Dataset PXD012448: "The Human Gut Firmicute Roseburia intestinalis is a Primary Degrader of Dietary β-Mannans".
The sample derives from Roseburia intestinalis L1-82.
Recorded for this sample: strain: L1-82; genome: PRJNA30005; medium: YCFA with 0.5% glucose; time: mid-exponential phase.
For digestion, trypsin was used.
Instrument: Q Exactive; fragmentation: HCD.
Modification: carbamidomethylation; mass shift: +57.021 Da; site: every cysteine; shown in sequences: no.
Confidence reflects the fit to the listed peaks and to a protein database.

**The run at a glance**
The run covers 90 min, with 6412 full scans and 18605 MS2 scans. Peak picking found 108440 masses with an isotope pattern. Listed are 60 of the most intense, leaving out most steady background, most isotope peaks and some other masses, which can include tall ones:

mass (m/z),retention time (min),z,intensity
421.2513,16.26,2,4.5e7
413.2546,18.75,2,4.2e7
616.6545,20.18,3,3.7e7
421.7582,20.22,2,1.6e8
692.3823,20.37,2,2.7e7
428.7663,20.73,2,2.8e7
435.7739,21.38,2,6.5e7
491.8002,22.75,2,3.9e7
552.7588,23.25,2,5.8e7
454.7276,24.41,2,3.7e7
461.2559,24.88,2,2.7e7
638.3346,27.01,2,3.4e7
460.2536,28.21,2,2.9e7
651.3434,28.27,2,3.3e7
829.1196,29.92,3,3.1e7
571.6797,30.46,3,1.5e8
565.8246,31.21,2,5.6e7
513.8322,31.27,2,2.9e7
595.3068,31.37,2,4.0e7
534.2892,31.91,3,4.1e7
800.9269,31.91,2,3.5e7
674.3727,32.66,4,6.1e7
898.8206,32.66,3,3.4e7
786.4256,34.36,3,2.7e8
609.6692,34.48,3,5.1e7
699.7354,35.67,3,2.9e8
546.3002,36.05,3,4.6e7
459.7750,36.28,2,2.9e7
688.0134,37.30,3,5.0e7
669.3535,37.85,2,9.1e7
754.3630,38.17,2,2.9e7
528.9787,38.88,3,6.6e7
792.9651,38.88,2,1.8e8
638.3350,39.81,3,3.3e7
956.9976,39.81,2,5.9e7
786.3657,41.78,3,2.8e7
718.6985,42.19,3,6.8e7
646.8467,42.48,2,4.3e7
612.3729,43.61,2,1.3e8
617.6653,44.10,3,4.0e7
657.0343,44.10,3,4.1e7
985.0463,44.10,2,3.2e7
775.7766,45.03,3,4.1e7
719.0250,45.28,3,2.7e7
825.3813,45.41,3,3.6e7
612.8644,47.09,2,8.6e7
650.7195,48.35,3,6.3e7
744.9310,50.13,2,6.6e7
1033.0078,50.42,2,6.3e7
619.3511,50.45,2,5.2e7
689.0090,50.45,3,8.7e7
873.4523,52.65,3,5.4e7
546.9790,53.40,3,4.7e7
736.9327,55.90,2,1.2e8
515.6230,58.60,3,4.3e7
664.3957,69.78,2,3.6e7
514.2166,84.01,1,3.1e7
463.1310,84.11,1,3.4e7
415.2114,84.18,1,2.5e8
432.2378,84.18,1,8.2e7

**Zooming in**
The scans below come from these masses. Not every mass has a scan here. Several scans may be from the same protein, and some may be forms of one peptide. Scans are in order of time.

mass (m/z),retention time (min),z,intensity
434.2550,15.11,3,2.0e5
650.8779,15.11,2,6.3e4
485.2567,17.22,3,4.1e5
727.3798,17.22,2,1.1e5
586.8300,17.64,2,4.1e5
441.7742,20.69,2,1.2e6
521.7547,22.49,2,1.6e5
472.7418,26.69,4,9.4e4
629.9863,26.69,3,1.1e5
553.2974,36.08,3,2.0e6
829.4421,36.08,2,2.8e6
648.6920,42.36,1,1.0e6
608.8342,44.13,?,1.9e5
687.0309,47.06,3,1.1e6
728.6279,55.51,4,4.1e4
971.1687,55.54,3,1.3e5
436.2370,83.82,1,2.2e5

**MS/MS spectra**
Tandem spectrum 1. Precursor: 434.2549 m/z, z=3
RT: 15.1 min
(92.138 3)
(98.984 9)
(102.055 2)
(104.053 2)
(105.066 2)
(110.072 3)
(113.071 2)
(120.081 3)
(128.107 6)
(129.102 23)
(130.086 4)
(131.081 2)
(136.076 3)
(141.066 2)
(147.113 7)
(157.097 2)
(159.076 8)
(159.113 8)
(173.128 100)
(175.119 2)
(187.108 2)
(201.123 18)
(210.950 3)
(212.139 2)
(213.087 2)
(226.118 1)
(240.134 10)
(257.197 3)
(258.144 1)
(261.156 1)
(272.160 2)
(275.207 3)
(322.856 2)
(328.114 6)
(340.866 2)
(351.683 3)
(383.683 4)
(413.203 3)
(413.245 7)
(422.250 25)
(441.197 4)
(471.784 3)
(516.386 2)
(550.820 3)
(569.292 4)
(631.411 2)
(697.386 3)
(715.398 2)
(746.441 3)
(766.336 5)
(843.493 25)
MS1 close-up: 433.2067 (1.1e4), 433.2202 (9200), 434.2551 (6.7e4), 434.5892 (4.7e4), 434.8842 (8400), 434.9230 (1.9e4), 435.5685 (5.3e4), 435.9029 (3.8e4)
Peaks accounted for: 129.102: y(1)-H2O, 130.086: y(1)-NH3, 131.081: AS-CO internal, 141.066: AS-H2O internal, 147.113: y(1), 159.076: AS internal, 159.113: SV-CO internal, 173.128: a(2), 187.108: SV internal, 201.123: b(2), 213.087: PD internal, 240.134: ASV-H2O internal, 257.197: y(2)-H2O, 258.144: ASV internal, 272.160: b(3), 275.207: y(2), 328.114: PDD internal, 413.245: y(7)-H2O²⁺, 422.250: y(7)²⁺, 441.197: PDDL internal, 471.784: y(8)²⁺, 516.386: y(4), 550.820: y(10)²⁺, 569.292: PDDLK internal, 631.411: y(5), 697.386: PDDLKK internal, 746.441: y(6), 843.493: y(7)
Rank 1: SIASVPDDLKKK (99%)
Protein: protein-glutamate O-methyltransferase (cheR, C7GDH8)

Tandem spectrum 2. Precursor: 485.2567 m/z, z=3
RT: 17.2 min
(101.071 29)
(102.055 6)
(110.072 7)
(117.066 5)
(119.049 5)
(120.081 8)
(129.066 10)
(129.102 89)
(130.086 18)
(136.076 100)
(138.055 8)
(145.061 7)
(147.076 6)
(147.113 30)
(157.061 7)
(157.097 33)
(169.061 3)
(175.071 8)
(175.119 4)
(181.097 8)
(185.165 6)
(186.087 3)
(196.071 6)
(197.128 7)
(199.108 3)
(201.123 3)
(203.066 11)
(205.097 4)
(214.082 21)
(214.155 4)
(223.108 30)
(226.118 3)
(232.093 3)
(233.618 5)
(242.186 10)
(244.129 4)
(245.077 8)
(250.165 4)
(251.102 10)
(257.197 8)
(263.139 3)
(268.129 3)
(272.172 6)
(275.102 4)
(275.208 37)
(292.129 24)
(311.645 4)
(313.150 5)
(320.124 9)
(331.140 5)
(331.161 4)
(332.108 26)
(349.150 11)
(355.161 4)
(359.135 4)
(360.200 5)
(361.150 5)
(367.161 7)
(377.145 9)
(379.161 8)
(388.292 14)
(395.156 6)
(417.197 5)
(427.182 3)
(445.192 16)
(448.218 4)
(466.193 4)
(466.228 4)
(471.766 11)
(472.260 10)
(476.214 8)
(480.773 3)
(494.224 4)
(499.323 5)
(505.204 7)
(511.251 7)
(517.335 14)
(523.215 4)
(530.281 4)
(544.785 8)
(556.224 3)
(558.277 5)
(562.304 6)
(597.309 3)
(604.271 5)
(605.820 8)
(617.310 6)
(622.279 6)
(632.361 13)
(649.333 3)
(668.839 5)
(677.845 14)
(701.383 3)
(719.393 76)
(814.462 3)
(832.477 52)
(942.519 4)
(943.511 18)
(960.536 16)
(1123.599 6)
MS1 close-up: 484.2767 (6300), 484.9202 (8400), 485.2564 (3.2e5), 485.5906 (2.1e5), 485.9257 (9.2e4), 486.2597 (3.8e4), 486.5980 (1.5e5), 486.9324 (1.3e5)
Peaks accounted for: 101.071: Q immonium, 102.055: E immonium, 117.066: GS-CO internal, 129.102: a(2), 130.086: y(1)-NH3, 136.076: Y immonium, 145.061: GS internal, 147.076: SS-CO internal, 147.113: y(1), 157.061: SS-H2O internal, 157.097: b(2), 175.071: SS internal, 201.123: IS internal, 203.066: SD internal, 214.082: GSS-H2O internal, 223.108: SY-CO internal, 226.118: b(3)-H2O, 232.093: GSS internal, 242.186: IK internal, 244.129: b(3), 245.077: DE internal, 250.165: y(4)-H2O²⁺, 251.102: SY internal, 257.197: y(2)-H2O, 275.208: y(2), 292.129: YQ internal, 313.150: b(4)-H2O, 331.161: b(4), 332.108: SDE internal, 360.200: y(6)²⁺, 361.150: SYQ-H2O internal, 379.161: SYQ internal, 388.292: y(3), 395.156: GSSY internal, 445.192: ISDE internal, 466.193: SSYQ internal, 466.228: a(5), 471.766: y(8)-H2O²⁺, 472.260: y(8)-NH3²⁺, 476.214: b(5)-H2O, 480.773: y(8)²⁺, 494.224: b(5), 499.323: y(4)-H2O, 517.335: y(4), 562.304: y(9)²⁺, 597.309: y(10)-NH3²⁺, 604.271: b(6)-H2O, 605.820: y(10)²⁺, 622.279: b(6), 632.361: y(5), 649.333: y(11)²⁺, 668.839: y(12)-H2O²⁺, 677.845: y(12)²⁺, 701.383: y(6)-H2O, 719.393: y(6), 814.462: y(7)-H2O, 832.477: y(7), 942.519: y(8)-H2O, 943.511: y(8)-NH3, 960.536: y(8), 1123.599: y(9)
Rank 1: VGSSYQISDEIKK (99%)
Protein: protein-glutamate O-methyltransferase (cheR, C7GDH8)

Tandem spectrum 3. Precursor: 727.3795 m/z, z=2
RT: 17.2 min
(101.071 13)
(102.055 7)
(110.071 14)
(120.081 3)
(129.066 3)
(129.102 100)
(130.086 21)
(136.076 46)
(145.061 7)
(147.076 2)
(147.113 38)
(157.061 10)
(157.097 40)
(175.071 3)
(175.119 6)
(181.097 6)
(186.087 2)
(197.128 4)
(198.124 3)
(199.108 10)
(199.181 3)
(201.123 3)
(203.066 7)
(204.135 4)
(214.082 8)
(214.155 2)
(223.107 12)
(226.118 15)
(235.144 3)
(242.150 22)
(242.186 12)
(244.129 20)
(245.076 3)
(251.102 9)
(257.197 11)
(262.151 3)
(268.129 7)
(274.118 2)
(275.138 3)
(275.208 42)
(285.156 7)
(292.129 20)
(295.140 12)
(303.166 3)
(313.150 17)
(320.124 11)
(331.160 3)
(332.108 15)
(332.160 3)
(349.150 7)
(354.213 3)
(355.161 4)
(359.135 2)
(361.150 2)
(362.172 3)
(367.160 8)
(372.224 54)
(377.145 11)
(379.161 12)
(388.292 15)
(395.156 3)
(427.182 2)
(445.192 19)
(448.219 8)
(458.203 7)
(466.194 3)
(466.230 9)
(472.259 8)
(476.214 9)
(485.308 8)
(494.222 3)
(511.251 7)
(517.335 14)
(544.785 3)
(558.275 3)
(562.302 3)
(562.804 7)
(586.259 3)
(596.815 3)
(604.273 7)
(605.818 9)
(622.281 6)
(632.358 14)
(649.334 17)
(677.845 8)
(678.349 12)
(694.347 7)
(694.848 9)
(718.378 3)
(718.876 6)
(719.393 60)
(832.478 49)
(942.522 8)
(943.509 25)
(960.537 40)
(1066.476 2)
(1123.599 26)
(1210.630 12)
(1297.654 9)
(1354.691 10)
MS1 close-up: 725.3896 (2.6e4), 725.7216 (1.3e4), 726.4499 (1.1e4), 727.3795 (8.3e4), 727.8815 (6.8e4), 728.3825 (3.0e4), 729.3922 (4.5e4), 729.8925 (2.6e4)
The same neutral mass as scan 2, at another charge and at about the same time. Shared peaks include scan 2's y(6), y(7), y(8), y(9), y(9)²⁺, y(10)²⁺, y(11)²⁺ and y(12)²⁺.
Peaks accounted for: 101.071: Q immonium, 102.055: E immonium, 129.102: a(2), 130.086: y(1)-NH3, 136.076: Y immonium, 145.061: GS internal, 147.076: SS-CO internal, 147.113: y(1), 157.061: SS-H2O internal, 157.097: b(2), 175.071: SS internal, 201.123: IS internal, 203.066: SD internal, 214.155: QI-CO internal, 223.107: SY-CO internal, 226.118: b(3)-H2O, 242.150: QI internal, 242.186: IK internal, 244.129: b(3), 245.076: DE internal, 251.102: SY internal, 257.197: y(2)-H2O, 275.208: y(2), 292.129: YQ internal, 303.166: a(4), 313.150: b(4)-H2O, 331.160: b(4), 332.108: SDE internal, 361.150: SYQ-H2O internal, 379.161: SYQ internal, 388.292: y(3), 395.156: GSSY internal, 445.192: ISDE internal, 466.194: SSYQ internal, 466.230: a(5), 472.259: y(8)-NH3²⁺, 476.214: b(5)-H2O, 494.222: b(5), 517.335: y(4), 562.302: y(9)²⁺, 596.815: y(10)-H2O²⁺, 604.273: b(6)-H2O, 605.818: y(10)²⁺, 622.281: b(6), 632.358: y(5), 649.334: y(11)²⁺, 677.845: y(12)²⁺, 678.349: y(12)²⁺ isotope, 718.378: precursor-H2O²⁺, 719.393: y(6), 832.478: y(7), 942.522: y(8)-H2O, 943.509: y(8)-NH3, 960.537: y(8), 1066.476: b(10), 1123.599: y(9), 1210.630: y(10), 1297.654: y(11), 1354.691: y(12)
Rank 1: VGSSYQISDEIKK (99%)
Protein: protein-glutamate O-methyltransferase (cheR, C7GDH8)

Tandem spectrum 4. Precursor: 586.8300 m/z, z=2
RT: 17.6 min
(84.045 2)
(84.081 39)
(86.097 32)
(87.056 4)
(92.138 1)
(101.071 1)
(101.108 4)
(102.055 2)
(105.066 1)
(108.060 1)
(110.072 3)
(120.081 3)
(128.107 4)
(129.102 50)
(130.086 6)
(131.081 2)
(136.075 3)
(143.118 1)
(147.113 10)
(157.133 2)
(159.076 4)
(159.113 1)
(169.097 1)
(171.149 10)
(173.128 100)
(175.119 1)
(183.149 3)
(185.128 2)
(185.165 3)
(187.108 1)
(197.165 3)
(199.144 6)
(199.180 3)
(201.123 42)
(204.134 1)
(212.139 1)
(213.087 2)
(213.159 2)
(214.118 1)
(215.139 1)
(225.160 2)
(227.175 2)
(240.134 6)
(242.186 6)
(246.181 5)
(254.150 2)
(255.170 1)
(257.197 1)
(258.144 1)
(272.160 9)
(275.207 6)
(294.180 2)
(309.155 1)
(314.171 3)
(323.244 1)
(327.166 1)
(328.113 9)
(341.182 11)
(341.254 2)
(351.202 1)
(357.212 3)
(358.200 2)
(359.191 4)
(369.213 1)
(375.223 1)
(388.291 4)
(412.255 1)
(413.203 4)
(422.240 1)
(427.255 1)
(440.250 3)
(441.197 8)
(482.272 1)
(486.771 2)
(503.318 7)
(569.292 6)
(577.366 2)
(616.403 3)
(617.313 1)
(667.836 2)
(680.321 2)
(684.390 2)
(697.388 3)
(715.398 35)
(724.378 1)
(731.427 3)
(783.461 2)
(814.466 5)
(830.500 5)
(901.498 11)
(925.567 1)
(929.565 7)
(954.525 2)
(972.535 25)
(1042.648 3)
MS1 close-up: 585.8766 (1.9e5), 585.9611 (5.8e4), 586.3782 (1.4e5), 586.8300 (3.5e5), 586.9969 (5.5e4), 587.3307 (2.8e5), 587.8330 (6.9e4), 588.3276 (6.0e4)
Relative to scan 1, this peptide measures about 128.10 Da lighter. The peaks in common include that scan's b(2), b(3), y(1) and y(2). Shifted by that mass, divided by the ion's charge: that scan's y(4) to 388.291 (y(3) here), y(5) to 503.318 (y(4) here), y(7) to 715.398 (y(6) here), y(7)²⁺ to 358.200 (y(6)²⁺ here), y(10)²⁺ to 486.771 (y(9)²⁺ here).
Peaks accounted for: 84.081: K-NH3 immonium, 86.097: L/I immonium, 101.108: K immonium, 129.102: y(1)-H2O, 130.086: y(1)-NH3, 131.081: AS-CO internal, 147.113: y(1), 157.133: IA-CO internal, 159.076: AS internal, 159.113: SV-CO internal, 169.097: SV-H2O internal, 173.128: a(2), 185.128: IA internal, 187.108: SV internal, 201.123: b(2), 213.087: PD internal, 240.134: ASV-H2O internal, 242.186: LK internal, 254.150: b(3)-H2O, 257.197: y(2)-H2O, 258.144: ASV internal, 272.160: b(3), 275.207: y(2), 328.113: PDD internal, 341.182: b(4)-H2O, 357.212: DLK internal, 358.200: y(6)²⁺, 359.191: b(4), 388.291: y(3), 440.250: b(5)-H2O, 441.197: PDDL internal, 486.771: y(9)²⁺, 503.318: y(4), 569.292: PDDLK internal, 697.388: y(6)-H2O, 715.398: y(6), 814.466: y(7), 901.498: y(8), 954.525: y(9)-H2O, 972.535: y(9)
Rank 1: SIASVPDDLKK (99%)
Protein: protein-glutamate O-methyltransferase (cheR, C7GDH8)

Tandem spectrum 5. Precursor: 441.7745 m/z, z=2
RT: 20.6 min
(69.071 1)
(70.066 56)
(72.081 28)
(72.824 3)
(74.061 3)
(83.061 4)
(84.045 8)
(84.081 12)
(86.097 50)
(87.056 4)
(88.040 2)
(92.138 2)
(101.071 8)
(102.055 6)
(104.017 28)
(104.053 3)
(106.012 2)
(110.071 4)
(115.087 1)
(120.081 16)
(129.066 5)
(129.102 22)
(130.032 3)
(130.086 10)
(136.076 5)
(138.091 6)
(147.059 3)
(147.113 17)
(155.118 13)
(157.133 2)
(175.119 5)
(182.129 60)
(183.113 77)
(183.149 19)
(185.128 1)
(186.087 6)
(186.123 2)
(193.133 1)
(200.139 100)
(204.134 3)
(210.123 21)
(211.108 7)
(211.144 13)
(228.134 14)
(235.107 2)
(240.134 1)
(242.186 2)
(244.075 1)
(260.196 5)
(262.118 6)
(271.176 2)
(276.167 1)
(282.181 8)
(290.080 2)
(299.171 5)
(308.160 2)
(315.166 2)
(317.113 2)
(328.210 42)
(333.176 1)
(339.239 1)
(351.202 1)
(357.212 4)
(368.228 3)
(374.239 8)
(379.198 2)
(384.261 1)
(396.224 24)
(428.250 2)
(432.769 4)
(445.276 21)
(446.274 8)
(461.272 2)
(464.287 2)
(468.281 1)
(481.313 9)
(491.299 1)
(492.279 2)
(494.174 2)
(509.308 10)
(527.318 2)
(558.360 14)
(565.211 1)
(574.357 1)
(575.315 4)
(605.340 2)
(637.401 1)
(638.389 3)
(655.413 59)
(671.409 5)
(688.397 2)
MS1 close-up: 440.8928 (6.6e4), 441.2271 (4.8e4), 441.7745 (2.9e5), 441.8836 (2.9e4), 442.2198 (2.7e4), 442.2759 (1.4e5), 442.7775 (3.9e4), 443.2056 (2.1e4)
Peaks accounted for: 70.066: P immonium, 72.081: V immonium, 84.045: Q-NH3 immonium, 84.081: K-NH3 immonium, 86.097: L/I immonium, 87.056: N immonium, 101.071: a(1), 129.102: y(1)-H2O, 130.086: y(1)-NH3, 147.113: y(1), 157.133: LA-CO internal, 183.149: PL-CO internal, 185.128: LA internal, 186.087: AN internal, 200.139: a(2), 210.123: b(2)-H2O, 211.108: b(2)-NH3, 211.144: PL internal, 228.134: b(2), 242.186: y(2)-H2O, 260.196: y(2), 282.181: PLA internal, 299.171: LAN internal, 308.160: b(3)-NH3, 328.210: y(6)²⁺, 357.212: y(3)-NH3, 374.239: y(3), 396.224: PLAN internal, 428.250: y(4)-NH3, 432.769: precursor-H2O²⁺, 445.276: y(4), 481.313: a(5), 491.299: b(5)-H2O, 492.279: b(5)-NH3, 509.308: b(5), 558.360: y(5), 605.340: b(6)-H2O, 638.389: y(6)-NH3, 655.413: y(6)
Rank 1: QVPLANIK (99%)
Protein: protein-glutamate O-methyltransferase (cheR, C7GDH8)
Likely also present: AM[Oxidation]M[Oxidation]QAAIEGLTR (3+, m/z 441.89): 175.119: y(1), 276.167: y(2), 446.274: y(4), 494.174: b(4), 565.211: b(5), 575.315: y(5), 688.397: y(6)

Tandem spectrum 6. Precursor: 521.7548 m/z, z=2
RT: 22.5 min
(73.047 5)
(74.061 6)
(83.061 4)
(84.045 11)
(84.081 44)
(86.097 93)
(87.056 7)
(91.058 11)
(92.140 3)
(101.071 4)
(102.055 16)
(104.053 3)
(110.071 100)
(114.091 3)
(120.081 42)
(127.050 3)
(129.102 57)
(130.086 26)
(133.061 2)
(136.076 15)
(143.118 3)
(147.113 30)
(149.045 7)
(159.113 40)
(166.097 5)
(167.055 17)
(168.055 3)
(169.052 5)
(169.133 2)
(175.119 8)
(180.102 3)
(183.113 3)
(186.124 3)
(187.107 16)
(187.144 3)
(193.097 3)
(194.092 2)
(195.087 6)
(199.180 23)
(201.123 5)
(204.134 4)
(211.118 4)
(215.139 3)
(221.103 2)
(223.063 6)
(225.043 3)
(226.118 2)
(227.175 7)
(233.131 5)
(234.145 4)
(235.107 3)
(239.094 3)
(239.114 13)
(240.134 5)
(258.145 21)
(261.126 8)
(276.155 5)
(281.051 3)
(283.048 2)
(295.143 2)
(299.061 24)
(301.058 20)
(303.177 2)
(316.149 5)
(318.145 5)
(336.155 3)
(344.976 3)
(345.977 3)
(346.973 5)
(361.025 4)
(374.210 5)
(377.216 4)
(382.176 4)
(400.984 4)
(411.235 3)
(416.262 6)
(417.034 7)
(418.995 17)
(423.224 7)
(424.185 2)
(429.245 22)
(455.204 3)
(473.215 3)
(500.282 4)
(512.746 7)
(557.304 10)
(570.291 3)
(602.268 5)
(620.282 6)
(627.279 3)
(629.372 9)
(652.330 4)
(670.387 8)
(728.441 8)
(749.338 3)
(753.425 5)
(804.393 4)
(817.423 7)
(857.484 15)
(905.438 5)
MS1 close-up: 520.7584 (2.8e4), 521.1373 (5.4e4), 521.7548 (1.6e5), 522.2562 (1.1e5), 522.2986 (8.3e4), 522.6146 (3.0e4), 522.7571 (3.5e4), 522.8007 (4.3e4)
Peaks accounted for: 74.061: T immonium, 84.045: E-H2O immonium, 84.081: K-NH3 immonium, 102.055: E immonium, 110.071: H immonium, 120.081: F immonium, 129.102: y(1)-H2O, 130.086: y(1)-NH3, 147.113: y(1), 211.118: a(2), 221.103: b(2)-H2O, 239.114: b(2), 258.145: y(2)-H2O, 276.155: y(2), 318.145: TSF-H2O internal, 336.155: TSF internal, 382.176: SFF internal, 423.224: y(3), 424.185: FFE internal, 455.204: b(4)-H2O, 473.215: b(4), 512.746: precursor-H2O²⁺, 570.291: y(4), 602.268: b(5)-H2O, 620.282: b(5), 749.338: b(6)-H2O, 804.393: y(6), 905.438: y(7)
Rank 1: HTSFFFEK (99%)
Protein: protein-glutamate O-methyltransferase (cheR, C7GDH8)
Likely also present: IIM[Oxidation]LGAPGAGK (2+, m/z 522.30): 204.134: y(2), 227.175: b(2), 374.210: b(3), 429.245: y(5), 500.282: y(6), 557.304: y(7), 670.387: y(8), 817.423: y(9)

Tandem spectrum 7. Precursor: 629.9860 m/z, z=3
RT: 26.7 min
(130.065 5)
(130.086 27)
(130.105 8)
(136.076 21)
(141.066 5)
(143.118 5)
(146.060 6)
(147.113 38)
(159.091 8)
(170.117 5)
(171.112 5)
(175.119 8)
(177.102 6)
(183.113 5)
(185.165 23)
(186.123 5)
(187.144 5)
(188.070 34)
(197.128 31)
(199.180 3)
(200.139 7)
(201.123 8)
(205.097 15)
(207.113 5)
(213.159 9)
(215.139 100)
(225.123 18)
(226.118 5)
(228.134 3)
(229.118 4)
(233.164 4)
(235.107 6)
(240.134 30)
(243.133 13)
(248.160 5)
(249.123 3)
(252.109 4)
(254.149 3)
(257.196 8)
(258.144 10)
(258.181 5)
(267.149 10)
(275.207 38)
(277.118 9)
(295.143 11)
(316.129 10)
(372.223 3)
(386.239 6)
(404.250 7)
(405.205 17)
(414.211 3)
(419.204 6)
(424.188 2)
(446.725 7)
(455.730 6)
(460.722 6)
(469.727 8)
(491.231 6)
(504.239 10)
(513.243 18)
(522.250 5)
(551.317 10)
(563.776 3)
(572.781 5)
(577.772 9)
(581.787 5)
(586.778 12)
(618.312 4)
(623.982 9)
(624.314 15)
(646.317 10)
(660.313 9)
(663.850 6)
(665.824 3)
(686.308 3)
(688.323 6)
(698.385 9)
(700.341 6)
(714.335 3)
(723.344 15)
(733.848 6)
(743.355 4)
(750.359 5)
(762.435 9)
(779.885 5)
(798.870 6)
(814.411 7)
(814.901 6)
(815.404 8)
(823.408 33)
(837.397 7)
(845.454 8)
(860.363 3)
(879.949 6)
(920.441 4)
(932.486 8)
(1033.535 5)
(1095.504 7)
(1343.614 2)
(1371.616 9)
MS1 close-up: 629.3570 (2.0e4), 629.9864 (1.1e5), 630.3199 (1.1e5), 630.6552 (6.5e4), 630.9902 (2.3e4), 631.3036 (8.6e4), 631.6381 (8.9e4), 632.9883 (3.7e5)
Peaks accounted for: 130.086: y(1)-NH3, 143.118: LG-CO internal, 147.113: y(1), 171.112: LG internal, 177.102: GF-CO internal, 205.097: GF internal, 207.113: SF-CO internal, 215.139: a(2), 225.123: b(2)-H2O, 235.107: SF internal, 240.134: EK-H2O internal, 243.133: b(2), 249.123: FE-CO internal, 257.196: y(2)-H2O, 258.144: EK internal, 258.181: y(2)-NH3, 267.149: FF-CO internal, 275.207: y(2), 277.118: FE internal, 295.143: FF internal, 386.239: y(3)-H2O, 404.250: y(3), 419.204: b(7)-H2O²⁺, 424.188: FFE internal, 469.727: b(8)-H2O²⁺, 513.243: b(9)-H2O²⁺, 522.250: b(9)²⁺, 551.317: y(4), 586.778: b(10)-H2O²⁺, 623.982: precursor-H2O³⁺, 624.314: precursor-NH3³⁺, 660.313: b(11)-H2O²⁺, 663.850: y(10)²⁺, 698.385: y(5), 700.341: b(6)-H2O, 733.848: b(12)-H2O²⁺, 814.901: y(13)-NH3²⁺, 815.404: y(13)-NH3²⁺ isotope, 823.408: y(13)²⁺, 837.397: b(7)-H2O, 845.454: y(6), 879.949: y(14)²⁺, 932.486: y(7), 1033.535: y(8)
Rank 1: ELGFDRHTSFFFEKK (99%)
Protein: protein-glutamate O-methyltransferase (cheR, C7GDH8)

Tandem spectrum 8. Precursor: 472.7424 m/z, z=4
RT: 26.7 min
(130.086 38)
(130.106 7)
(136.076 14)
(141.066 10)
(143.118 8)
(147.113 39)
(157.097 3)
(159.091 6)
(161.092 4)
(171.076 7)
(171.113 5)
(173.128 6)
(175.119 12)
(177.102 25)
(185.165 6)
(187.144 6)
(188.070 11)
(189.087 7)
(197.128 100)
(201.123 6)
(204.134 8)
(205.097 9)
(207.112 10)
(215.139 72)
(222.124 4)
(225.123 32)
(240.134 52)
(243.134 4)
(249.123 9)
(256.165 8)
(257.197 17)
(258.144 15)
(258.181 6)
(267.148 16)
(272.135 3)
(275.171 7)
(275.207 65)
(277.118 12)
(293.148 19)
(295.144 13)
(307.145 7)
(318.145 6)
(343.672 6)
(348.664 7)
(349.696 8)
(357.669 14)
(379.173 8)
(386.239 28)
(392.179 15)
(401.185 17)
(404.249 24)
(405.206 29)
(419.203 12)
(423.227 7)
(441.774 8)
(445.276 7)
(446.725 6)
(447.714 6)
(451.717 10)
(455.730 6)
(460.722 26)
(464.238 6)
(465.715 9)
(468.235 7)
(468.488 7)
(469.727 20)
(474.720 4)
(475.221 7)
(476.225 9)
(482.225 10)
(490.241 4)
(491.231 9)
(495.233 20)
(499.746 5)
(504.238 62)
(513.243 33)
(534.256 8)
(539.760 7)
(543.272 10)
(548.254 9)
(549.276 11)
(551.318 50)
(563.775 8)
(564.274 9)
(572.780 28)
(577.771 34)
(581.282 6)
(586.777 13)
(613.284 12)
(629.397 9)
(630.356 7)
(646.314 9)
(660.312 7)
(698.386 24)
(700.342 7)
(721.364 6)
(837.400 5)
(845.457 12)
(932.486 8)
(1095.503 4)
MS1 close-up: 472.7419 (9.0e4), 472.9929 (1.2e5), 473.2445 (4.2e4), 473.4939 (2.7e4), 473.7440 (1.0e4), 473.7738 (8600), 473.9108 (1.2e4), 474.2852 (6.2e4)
The same neutral mass as scan 7, in a different charge state and at about the same time. Recurring here: that scan's b(2), y(1), y(2), y(3), y(4), y(5), y(6) and y(7).
Peaks accounted for: 130.086: y(1)-NH3, 147.113: y(1), 215.139: a(2), 225.123: b(2)-H2O, 243.134: b(2), 257.197: y(2)-H2O, 258.181: y(2)-NH3, 275.207: y(2), 349.696: y(5)²⁺, 386.239: y(3)-H2O, 404.249: y(3), 419.203: b(7)-H2O²⁺, 423.227: y(6)²⁺, 468.235: precursor-H2O⁴⁺, 468.488: precursor-H2O⁴⁺ isotope, 469.727: b(8)-H2O²⁺, 476.225: GFDR internal, 513.243: b(9)-H2O²⁺, 549.276: y(13)³⁺, 551.318: y(4), 581.282: b(14)³⁺, 586.777: b(10)-H2O²⁺, 660.312: b(11)-H2O²⁺, 698.386: y(5), 700.342: b(6)-H2O, 721.364: y(11)²⁺, 837.400: b(7)-H2O, 845.457: y(6), 932.486: y(7)
Rank 1: ELGFDRHTSFFFEKK (99%)
Protein: protein-glutamate O-methyltransferase (cheR, C7GDH8)

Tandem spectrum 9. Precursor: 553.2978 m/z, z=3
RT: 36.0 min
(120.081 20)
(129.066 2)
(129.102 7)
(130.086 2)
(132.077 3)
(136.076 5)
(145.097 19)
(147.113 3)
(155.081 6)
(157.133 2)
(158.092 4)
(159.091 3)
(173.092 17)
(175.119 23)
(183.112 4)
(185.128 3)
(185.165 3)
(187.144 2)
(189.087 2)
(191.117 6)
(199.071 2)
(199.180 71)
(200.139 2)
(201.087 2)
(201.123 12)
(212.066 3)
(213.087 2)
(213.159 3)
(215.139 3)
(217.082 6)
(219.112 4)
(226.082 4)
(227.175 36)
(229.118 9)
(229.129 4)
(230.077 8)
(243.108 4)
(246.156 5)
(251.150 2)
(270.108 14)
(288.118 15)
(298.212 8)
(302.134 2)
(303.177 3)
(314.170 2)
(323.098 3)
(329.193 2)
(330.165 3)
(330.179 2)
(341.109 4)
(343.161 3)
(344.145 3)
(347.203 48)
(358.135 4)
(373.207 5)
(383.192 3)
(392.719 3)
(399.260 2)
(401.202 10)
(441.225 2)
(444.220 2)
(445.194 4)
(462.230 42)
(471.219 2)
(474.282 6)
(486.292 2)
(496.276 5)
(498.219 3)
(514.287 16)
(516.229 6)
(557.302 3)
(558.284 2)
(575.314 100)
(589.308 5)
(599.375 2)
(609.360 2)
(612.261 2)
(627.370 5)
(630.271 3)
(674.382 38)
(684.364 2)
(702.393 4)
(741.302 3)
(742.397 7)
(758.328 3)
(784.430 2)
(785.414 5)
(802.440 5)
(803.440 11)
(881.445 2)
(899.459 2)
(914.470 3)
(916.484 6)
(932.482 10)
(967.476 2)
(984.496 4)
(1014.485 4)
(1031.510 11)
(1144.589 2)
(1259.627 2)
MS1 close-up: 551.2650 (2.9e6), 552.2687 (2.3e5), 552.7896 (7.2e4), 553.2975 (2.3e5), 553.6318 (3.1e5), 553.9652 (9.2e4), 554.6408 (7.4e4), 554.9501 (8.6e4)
Peaks accounted for: 145.097: AT-CO internal, 155.081: AT-H2O internal, 157.133: IA-CO internal, 158.092: y(1)-NH3, 173.092: AT internal, 175.119: y(1), 185.128: IA internal, 185.165: VL-CO internal, 189.087: TD-CO internal, 199.071: TD-H2O internal, 199.180: a(2), 201.123: DI-CO internal, 213.159: VL internal, 217.082: TD internal, 227.175: b(2), 229.118: DI internal, 229.129: y(2)-NH3, 230.077: DN internal, 243.108: NQ internal, 246.156: y(2), 270.108: ATD-H2O internal, 288.118: ATD internal, 298.212: b(3), 329.193: y(3)-H2O, 330.165: TDI internal, 330.179: y(3)-NH3, 343.161: IDN internal, 344.145: DID internal, 347.203: y(3), 358.135: DNQ internal, 392.719: y(7)-H2O²⁺, 399.260: b(4), 401.202: IATD internal, 444.220: y(4)-H2O, 445.194: TDID internal, 462.230: y(4), 471.219: IDNQ internal, 486.292: a(5), 496.276: b(5)-H2O, 514.287: b(5), 557.302: y(5)-H2O, 558.284: y(5)-NH3, 575.314: y(5), 599.375: a(6), 609.360: b(6)-H2O, 627.370: b(6), 674.382: y(6), 742.397: b(7), 784.430: y(7)-H2O, 785.414: y(7)-NH3, 802.440: y(7), 899.459: y(8)-NH3, 916.484: y(8), 967.476: b(9)-NH3, 984.496: b(9), 1014.485: y(9)-NH3, 1031.510: y(9), 1144.589: y(10), 1259.627: y(11)
Rank 1: IIATDIDNQVLDTAR (99%)
Protein: protein-glutamate O-methyltransferase (cheR, C7GDH8)

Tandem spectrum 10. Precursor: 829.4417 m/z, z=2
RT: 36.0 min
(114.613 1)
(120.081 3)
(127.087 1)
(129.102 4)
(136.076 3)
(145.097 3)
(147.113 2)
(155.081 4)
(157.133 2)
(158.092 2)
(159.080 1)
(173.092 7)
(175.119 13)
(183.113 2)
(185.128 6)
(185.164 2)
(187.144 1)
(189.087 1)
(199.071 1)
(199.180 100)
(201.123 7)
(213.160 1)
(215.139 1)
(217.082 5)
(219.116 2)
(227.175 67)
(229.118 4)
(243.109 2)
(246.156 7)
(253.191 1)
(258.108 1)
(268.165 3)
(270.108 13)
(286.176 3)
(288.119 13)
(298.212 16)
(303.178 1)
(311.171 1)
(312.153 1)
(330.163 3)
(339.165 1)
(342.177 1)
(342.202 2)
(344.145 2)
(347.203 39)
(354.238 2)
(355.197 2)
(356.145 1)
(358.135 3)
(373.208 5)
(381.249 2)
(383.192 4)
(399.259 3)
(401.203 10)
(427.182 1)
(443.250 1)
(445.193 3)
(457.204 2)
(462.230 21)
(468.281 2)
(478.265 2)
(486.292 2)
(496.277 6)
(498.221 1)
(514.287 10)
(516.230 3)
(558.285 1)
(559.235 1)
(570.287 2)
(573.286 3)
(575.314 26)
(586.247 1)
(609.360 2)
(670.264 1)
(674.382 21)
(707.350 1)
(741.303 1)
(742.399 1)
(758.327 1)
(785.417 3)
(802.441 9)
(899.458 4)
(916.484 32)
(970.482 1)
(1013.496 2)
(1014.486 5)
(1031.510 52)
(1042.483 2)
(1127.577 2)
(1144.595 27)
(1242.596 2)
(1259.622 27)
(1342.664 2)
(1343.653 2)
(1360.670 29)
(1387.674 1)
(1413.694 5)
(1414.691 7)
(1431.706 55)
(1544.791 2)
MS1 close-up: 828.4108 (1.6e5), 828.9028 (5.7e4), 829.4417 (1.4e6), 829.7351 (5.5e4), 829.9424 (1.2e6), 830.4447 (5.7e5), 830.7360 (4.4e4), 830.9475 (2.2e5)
The same neutral mass as scan 9, at another charge and at about the same time. Recurring here: scan 9's y(4), y(5), y(6), y(7), y(8), y(9), y(10) and y(11).
Peaks accounted for: 145.097: AT-CO internal, 155.081: AT-H2O internal, 157.133: IA-CO internal, 158.092: y(1)-NH3, 173.092: AT internal, 175.119: y(1), 185.128: IA internal, 185.164: VL-CO internal, 189.087: TD-CO internal, 199.071: TD-H2O internal, 199.180: a(2), 201.123: DI-CO internal, 213.160: VL internal, 217.082: TD internal, 227.175: b(2), 229.118: DI internal, 243.109: NQ internal, 246.156: y(2), 268.165: IAT-H2O internal, 270.108: ATD-H2O internal, 286.176: IAT internal, 288.119: ATD internal, 298.212: b(3), 312.153: TDI-H2O internal, 330.163: TDI internal, 342.177: NQV internal, 344.145: DID internal, 347.203: y(3), 358.135: DNQ internal, 381.249: b(4)-H2O, 399.259: b(4), 401.203: IATD internal, 445.193: TDID internal, 457.204: DNQV internal, 462.230: y(4), 486.292: a(5), 496.277: b(5)-H2O, 514.287: b(5), 558.285: y(5)-NH3, 575.314: y(5), 609.360: b(6)-H2O, 674.382: y(6), 707.350: y(13)-H2O²⁺, 742.399: b(7), 785.417: y(7)-NH3, 802.441: y(7), 899.458: y(8)-NH3, 916.484: y(8), 1013.496: y(9)-H2O, 1014.486: y(9)-NH3, 1031.510: y(9), 1127.577: y(10)-NH3, 1144.595: y(10), 1242.596: y(11)-NH3, 1259.622: y(11), 1342.664: y(12)-H2O, 1343.653: y(12)-NH3, 1360.670: y(12), 1413.694: y(13)-H2O, 1414.691: y(13)-NH3, 1431.706: y(13), 1544.791: y(14)
Rank 1: IIATDIDNQVLDTAR (99%)
Protein: protein-glutamate O-methyltransferase (cheR, C7GDH8)

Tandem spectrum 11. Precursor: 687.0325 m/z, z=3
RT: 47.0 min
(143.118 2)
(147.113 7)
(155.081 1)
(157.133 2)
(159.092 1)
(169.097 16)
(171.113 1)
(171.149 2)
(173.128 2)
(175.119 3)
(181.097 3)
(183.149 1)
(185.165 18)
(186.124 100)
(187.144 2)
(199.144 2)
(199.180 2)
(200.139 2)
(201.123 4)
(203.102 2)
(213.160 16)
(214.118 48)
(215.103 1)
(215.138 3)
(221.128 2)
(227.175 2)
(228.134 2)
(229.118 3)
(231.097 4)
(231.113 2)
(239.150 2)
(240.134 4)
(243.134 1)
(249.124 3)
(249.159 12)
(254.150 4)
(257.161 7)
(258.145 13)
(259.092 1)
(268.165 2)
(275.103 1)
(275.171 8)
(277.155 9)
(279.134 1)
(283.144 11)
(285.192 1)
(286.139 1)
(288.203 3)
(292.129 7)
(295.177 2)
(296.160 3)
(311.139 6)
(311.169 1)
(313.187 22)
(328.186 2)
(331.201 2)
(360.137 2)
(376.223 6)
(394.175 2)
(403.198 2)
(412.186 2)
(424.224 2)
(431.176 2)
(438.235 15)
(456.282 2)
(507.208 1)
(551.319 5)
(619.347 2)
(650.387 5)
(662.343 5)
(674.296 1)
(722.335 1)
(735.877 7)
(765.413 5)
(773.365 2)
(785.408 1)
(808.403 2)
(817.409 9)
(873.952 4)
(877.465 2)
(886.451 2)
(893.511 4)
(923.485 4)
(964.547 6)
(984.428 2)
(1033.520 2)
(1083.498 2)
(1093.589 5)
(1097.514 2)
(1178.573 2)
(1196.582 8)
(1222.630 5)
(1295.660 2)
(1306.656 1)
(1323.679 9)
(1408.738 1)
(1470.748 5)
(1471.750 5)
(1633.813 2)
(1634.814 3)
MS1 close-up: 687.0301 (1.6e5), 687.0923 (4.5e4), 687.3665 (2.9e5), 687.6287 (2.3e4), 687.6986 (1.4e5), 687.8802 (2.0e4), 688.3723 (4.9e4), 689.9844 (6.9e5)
Peaks accounted for: 147.113: y(1), 171.149: VV-CO internal, 185.165: VI-CO internal, 186.124: a(2), 199.144: VV internal, 200.139: AK internal, 203.102: TE-CO internal, 213.160: VI internal, 214.118: b(2), 215.103: DV internal, 221.128: FT-CO internal, 231.097: TE internal, 231.113: FT-H2O internal, 249.124: FT internal, 249.159: IY-CO internal, 257.161: y(2)-H2O, 258.145: y(2)-NH3, 259.092: EE internal, 275.171: y(2), 277.155: IY internal, 283.144: YF-CO internal, 285.192: a(3), 292.129: YQ internal, 295.177: b(3)-H2O, 296.160: b(3)-NH3, 311.139: YF internal, 313.187: b(3), 328.186: DVI internal, 376.223: VIY internal, 394.175: YFT-H2O internal, 412.186: YFT internal, 424.224: IYF internal, 431.176: TEEA internal, 438.235: y(3), 456.282: KDVI internal, 507.208: FTEE internal, 551.319: y(4), 650.387: y(5), 662.343: y(11)²⁺, 735.877: y(12)²⁺, 765.413: y(6), 808.403: y(13)-H2O²⁺, 817.409: y(13)²⁺, 873.952: y(14)²⁺, 893.511: y(7), 923.485: y(15)²⁺, 964.547: y(8), 1093.589: y(9), 1222.630: y(10), 1306.656: y(11)-NH3, 1323.679: y(11), 1470.748: y(12), 1471.750: y(12) isotope, 1633.813: y(13), 1634.814: y(13) isotope
Rank 1: NVVIYFTEEAKDVIYQK (99%)
Protein: protein-glutamate O-methyltransferase (cheR, C7GDH8)

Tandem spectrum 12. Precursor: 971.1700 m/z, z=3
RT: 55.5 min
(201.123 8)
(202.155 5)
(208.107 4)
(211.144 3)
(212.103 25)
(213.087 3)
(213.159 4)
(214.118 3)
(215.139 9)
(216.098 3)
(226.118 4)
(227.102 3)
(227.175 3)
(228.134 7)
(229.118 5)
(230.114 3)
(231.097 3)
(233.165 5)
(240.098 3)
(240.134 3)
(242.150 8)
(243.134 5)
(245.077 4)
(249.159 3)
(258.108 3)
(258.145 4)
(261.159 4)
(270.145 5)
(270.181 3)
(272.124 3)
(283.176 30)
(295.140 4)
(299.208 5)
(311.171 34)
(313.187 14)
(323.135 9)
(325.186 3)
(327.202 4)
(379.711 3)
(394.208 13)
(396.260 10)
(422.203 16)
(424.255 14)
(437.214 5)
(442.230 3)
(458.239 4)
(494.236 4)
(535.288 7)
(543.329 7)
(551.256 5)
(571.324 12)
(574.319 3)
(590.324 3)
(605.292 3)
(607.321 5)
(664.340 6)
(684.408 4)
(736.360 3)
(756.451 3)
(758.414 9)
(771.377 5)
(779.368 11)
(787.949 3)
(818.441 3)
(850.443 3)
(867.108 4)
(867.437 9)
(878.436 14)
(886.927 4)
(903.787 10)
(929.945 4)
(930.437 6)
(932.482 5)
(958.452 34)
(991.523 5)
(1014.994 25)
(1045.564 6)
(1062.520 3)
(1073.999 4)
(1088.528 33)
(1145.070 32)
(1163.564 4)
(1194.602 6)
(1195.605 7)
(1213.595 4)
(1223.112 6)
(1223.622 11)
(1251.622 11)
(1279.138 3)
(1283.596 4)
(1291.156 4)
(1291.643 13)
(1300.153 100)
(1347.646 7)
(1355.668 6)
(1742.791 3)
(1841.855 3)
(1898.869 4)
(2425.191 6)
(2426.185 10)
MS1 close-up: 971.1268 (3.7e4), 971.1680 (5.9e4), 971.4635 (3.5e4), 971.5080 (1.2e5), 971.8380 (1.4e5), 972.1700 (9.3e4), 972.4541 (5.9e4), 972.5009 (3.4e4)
Peaks accounted for: 212.103: PGG internal, 214.118: GGV internal, 240.134: IGS-H2O internal, 258.145: IGS internal, 270.181: GVL internal, 311.171: PGGV internal, 313.187: b(3), 327.202: GGVL internal, 424.255: PGGVL internal, 437.214: y(3), 494.236: y(4), 571.324: PGGVLF internal, 607.321: y(5), 736.360: y(6), 771.377: y(12)²⁺, 867.108: y(23)³⁺, 867.437: y(23)³⁺ isotope, 929.945: y(15)²⁺, 958.452: y(16)²⁺, 1014.994: y(17)²⁺, 1088.528: y(18)²⁺, 1145.070: y(19)²⁺, 1194.602: y(20)²⁺, 1223.112: y(21)²⁺, 1223.622: y(21)²⁺ isotope, 1251.622: y(22)²⁺, 1291.156: y(23)-H2O²⁺, 1291.643: y(23)-NH3²⁺, 1300.153: y(23)²⁺, 1355.668: y(24)-NH3²⁺, 1841.855: y(15)-NH3, 1898.869: y(16)-NH3
Rank 1: ALQPGGVLFIGSTEQIMNYRELGFDR (99%)
Protein: protein-glutamate O-methyltransferase (cheR, C7GDH8)

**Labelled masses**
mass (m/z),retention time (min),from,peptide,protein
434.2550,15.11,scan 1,SIASVPDDLKKK,cheR
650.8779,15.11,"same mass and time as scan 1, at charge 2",SIASVPDDLKKK,cheR
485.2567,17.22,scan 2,VGSSYQISDEIKK,cheR
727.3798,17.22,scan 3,VGSSYQISDEIKK,cheR
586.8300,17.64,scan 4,SIASVPDDLKK,cheR
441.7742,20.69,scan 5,QVPLANIK,cheR
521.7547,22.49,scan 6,HTSFFFEK,cheR
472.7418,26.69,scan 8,ELGFDRHTSFFFEKK,cheR
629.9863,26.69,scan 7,ELGFDRHTSFFFEKK,cheR
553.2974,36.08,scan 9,IIATDIDNQVLDTAR,cheR
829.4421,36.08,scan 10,IIATDIDNQVLDTAR,cheR
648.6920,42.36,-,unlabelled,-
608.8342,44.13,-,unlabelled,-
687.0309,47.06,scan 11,NVVIYFTEEAKDVIYQK,cheR
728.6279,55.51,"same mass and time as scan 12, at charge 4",ALQPGGVLFIGSTEQIMNYRELGFDR,cheR
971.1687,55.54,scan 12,ALQPGGVLFIGSTEQIMNYRELGFDR,cheR
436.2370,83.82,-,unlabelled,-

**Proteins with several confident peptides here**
- Scans 1, 2, 3, 4, 5, 6, 7, 8, 9, 10, 11 and 12: 9 peptides of protein-glutamate O-methyltransferase (cheR, C7GDH8). These scans cover residues 123-145, 153-164, 169-181, 206-222 and 226-260 of its 260 residues.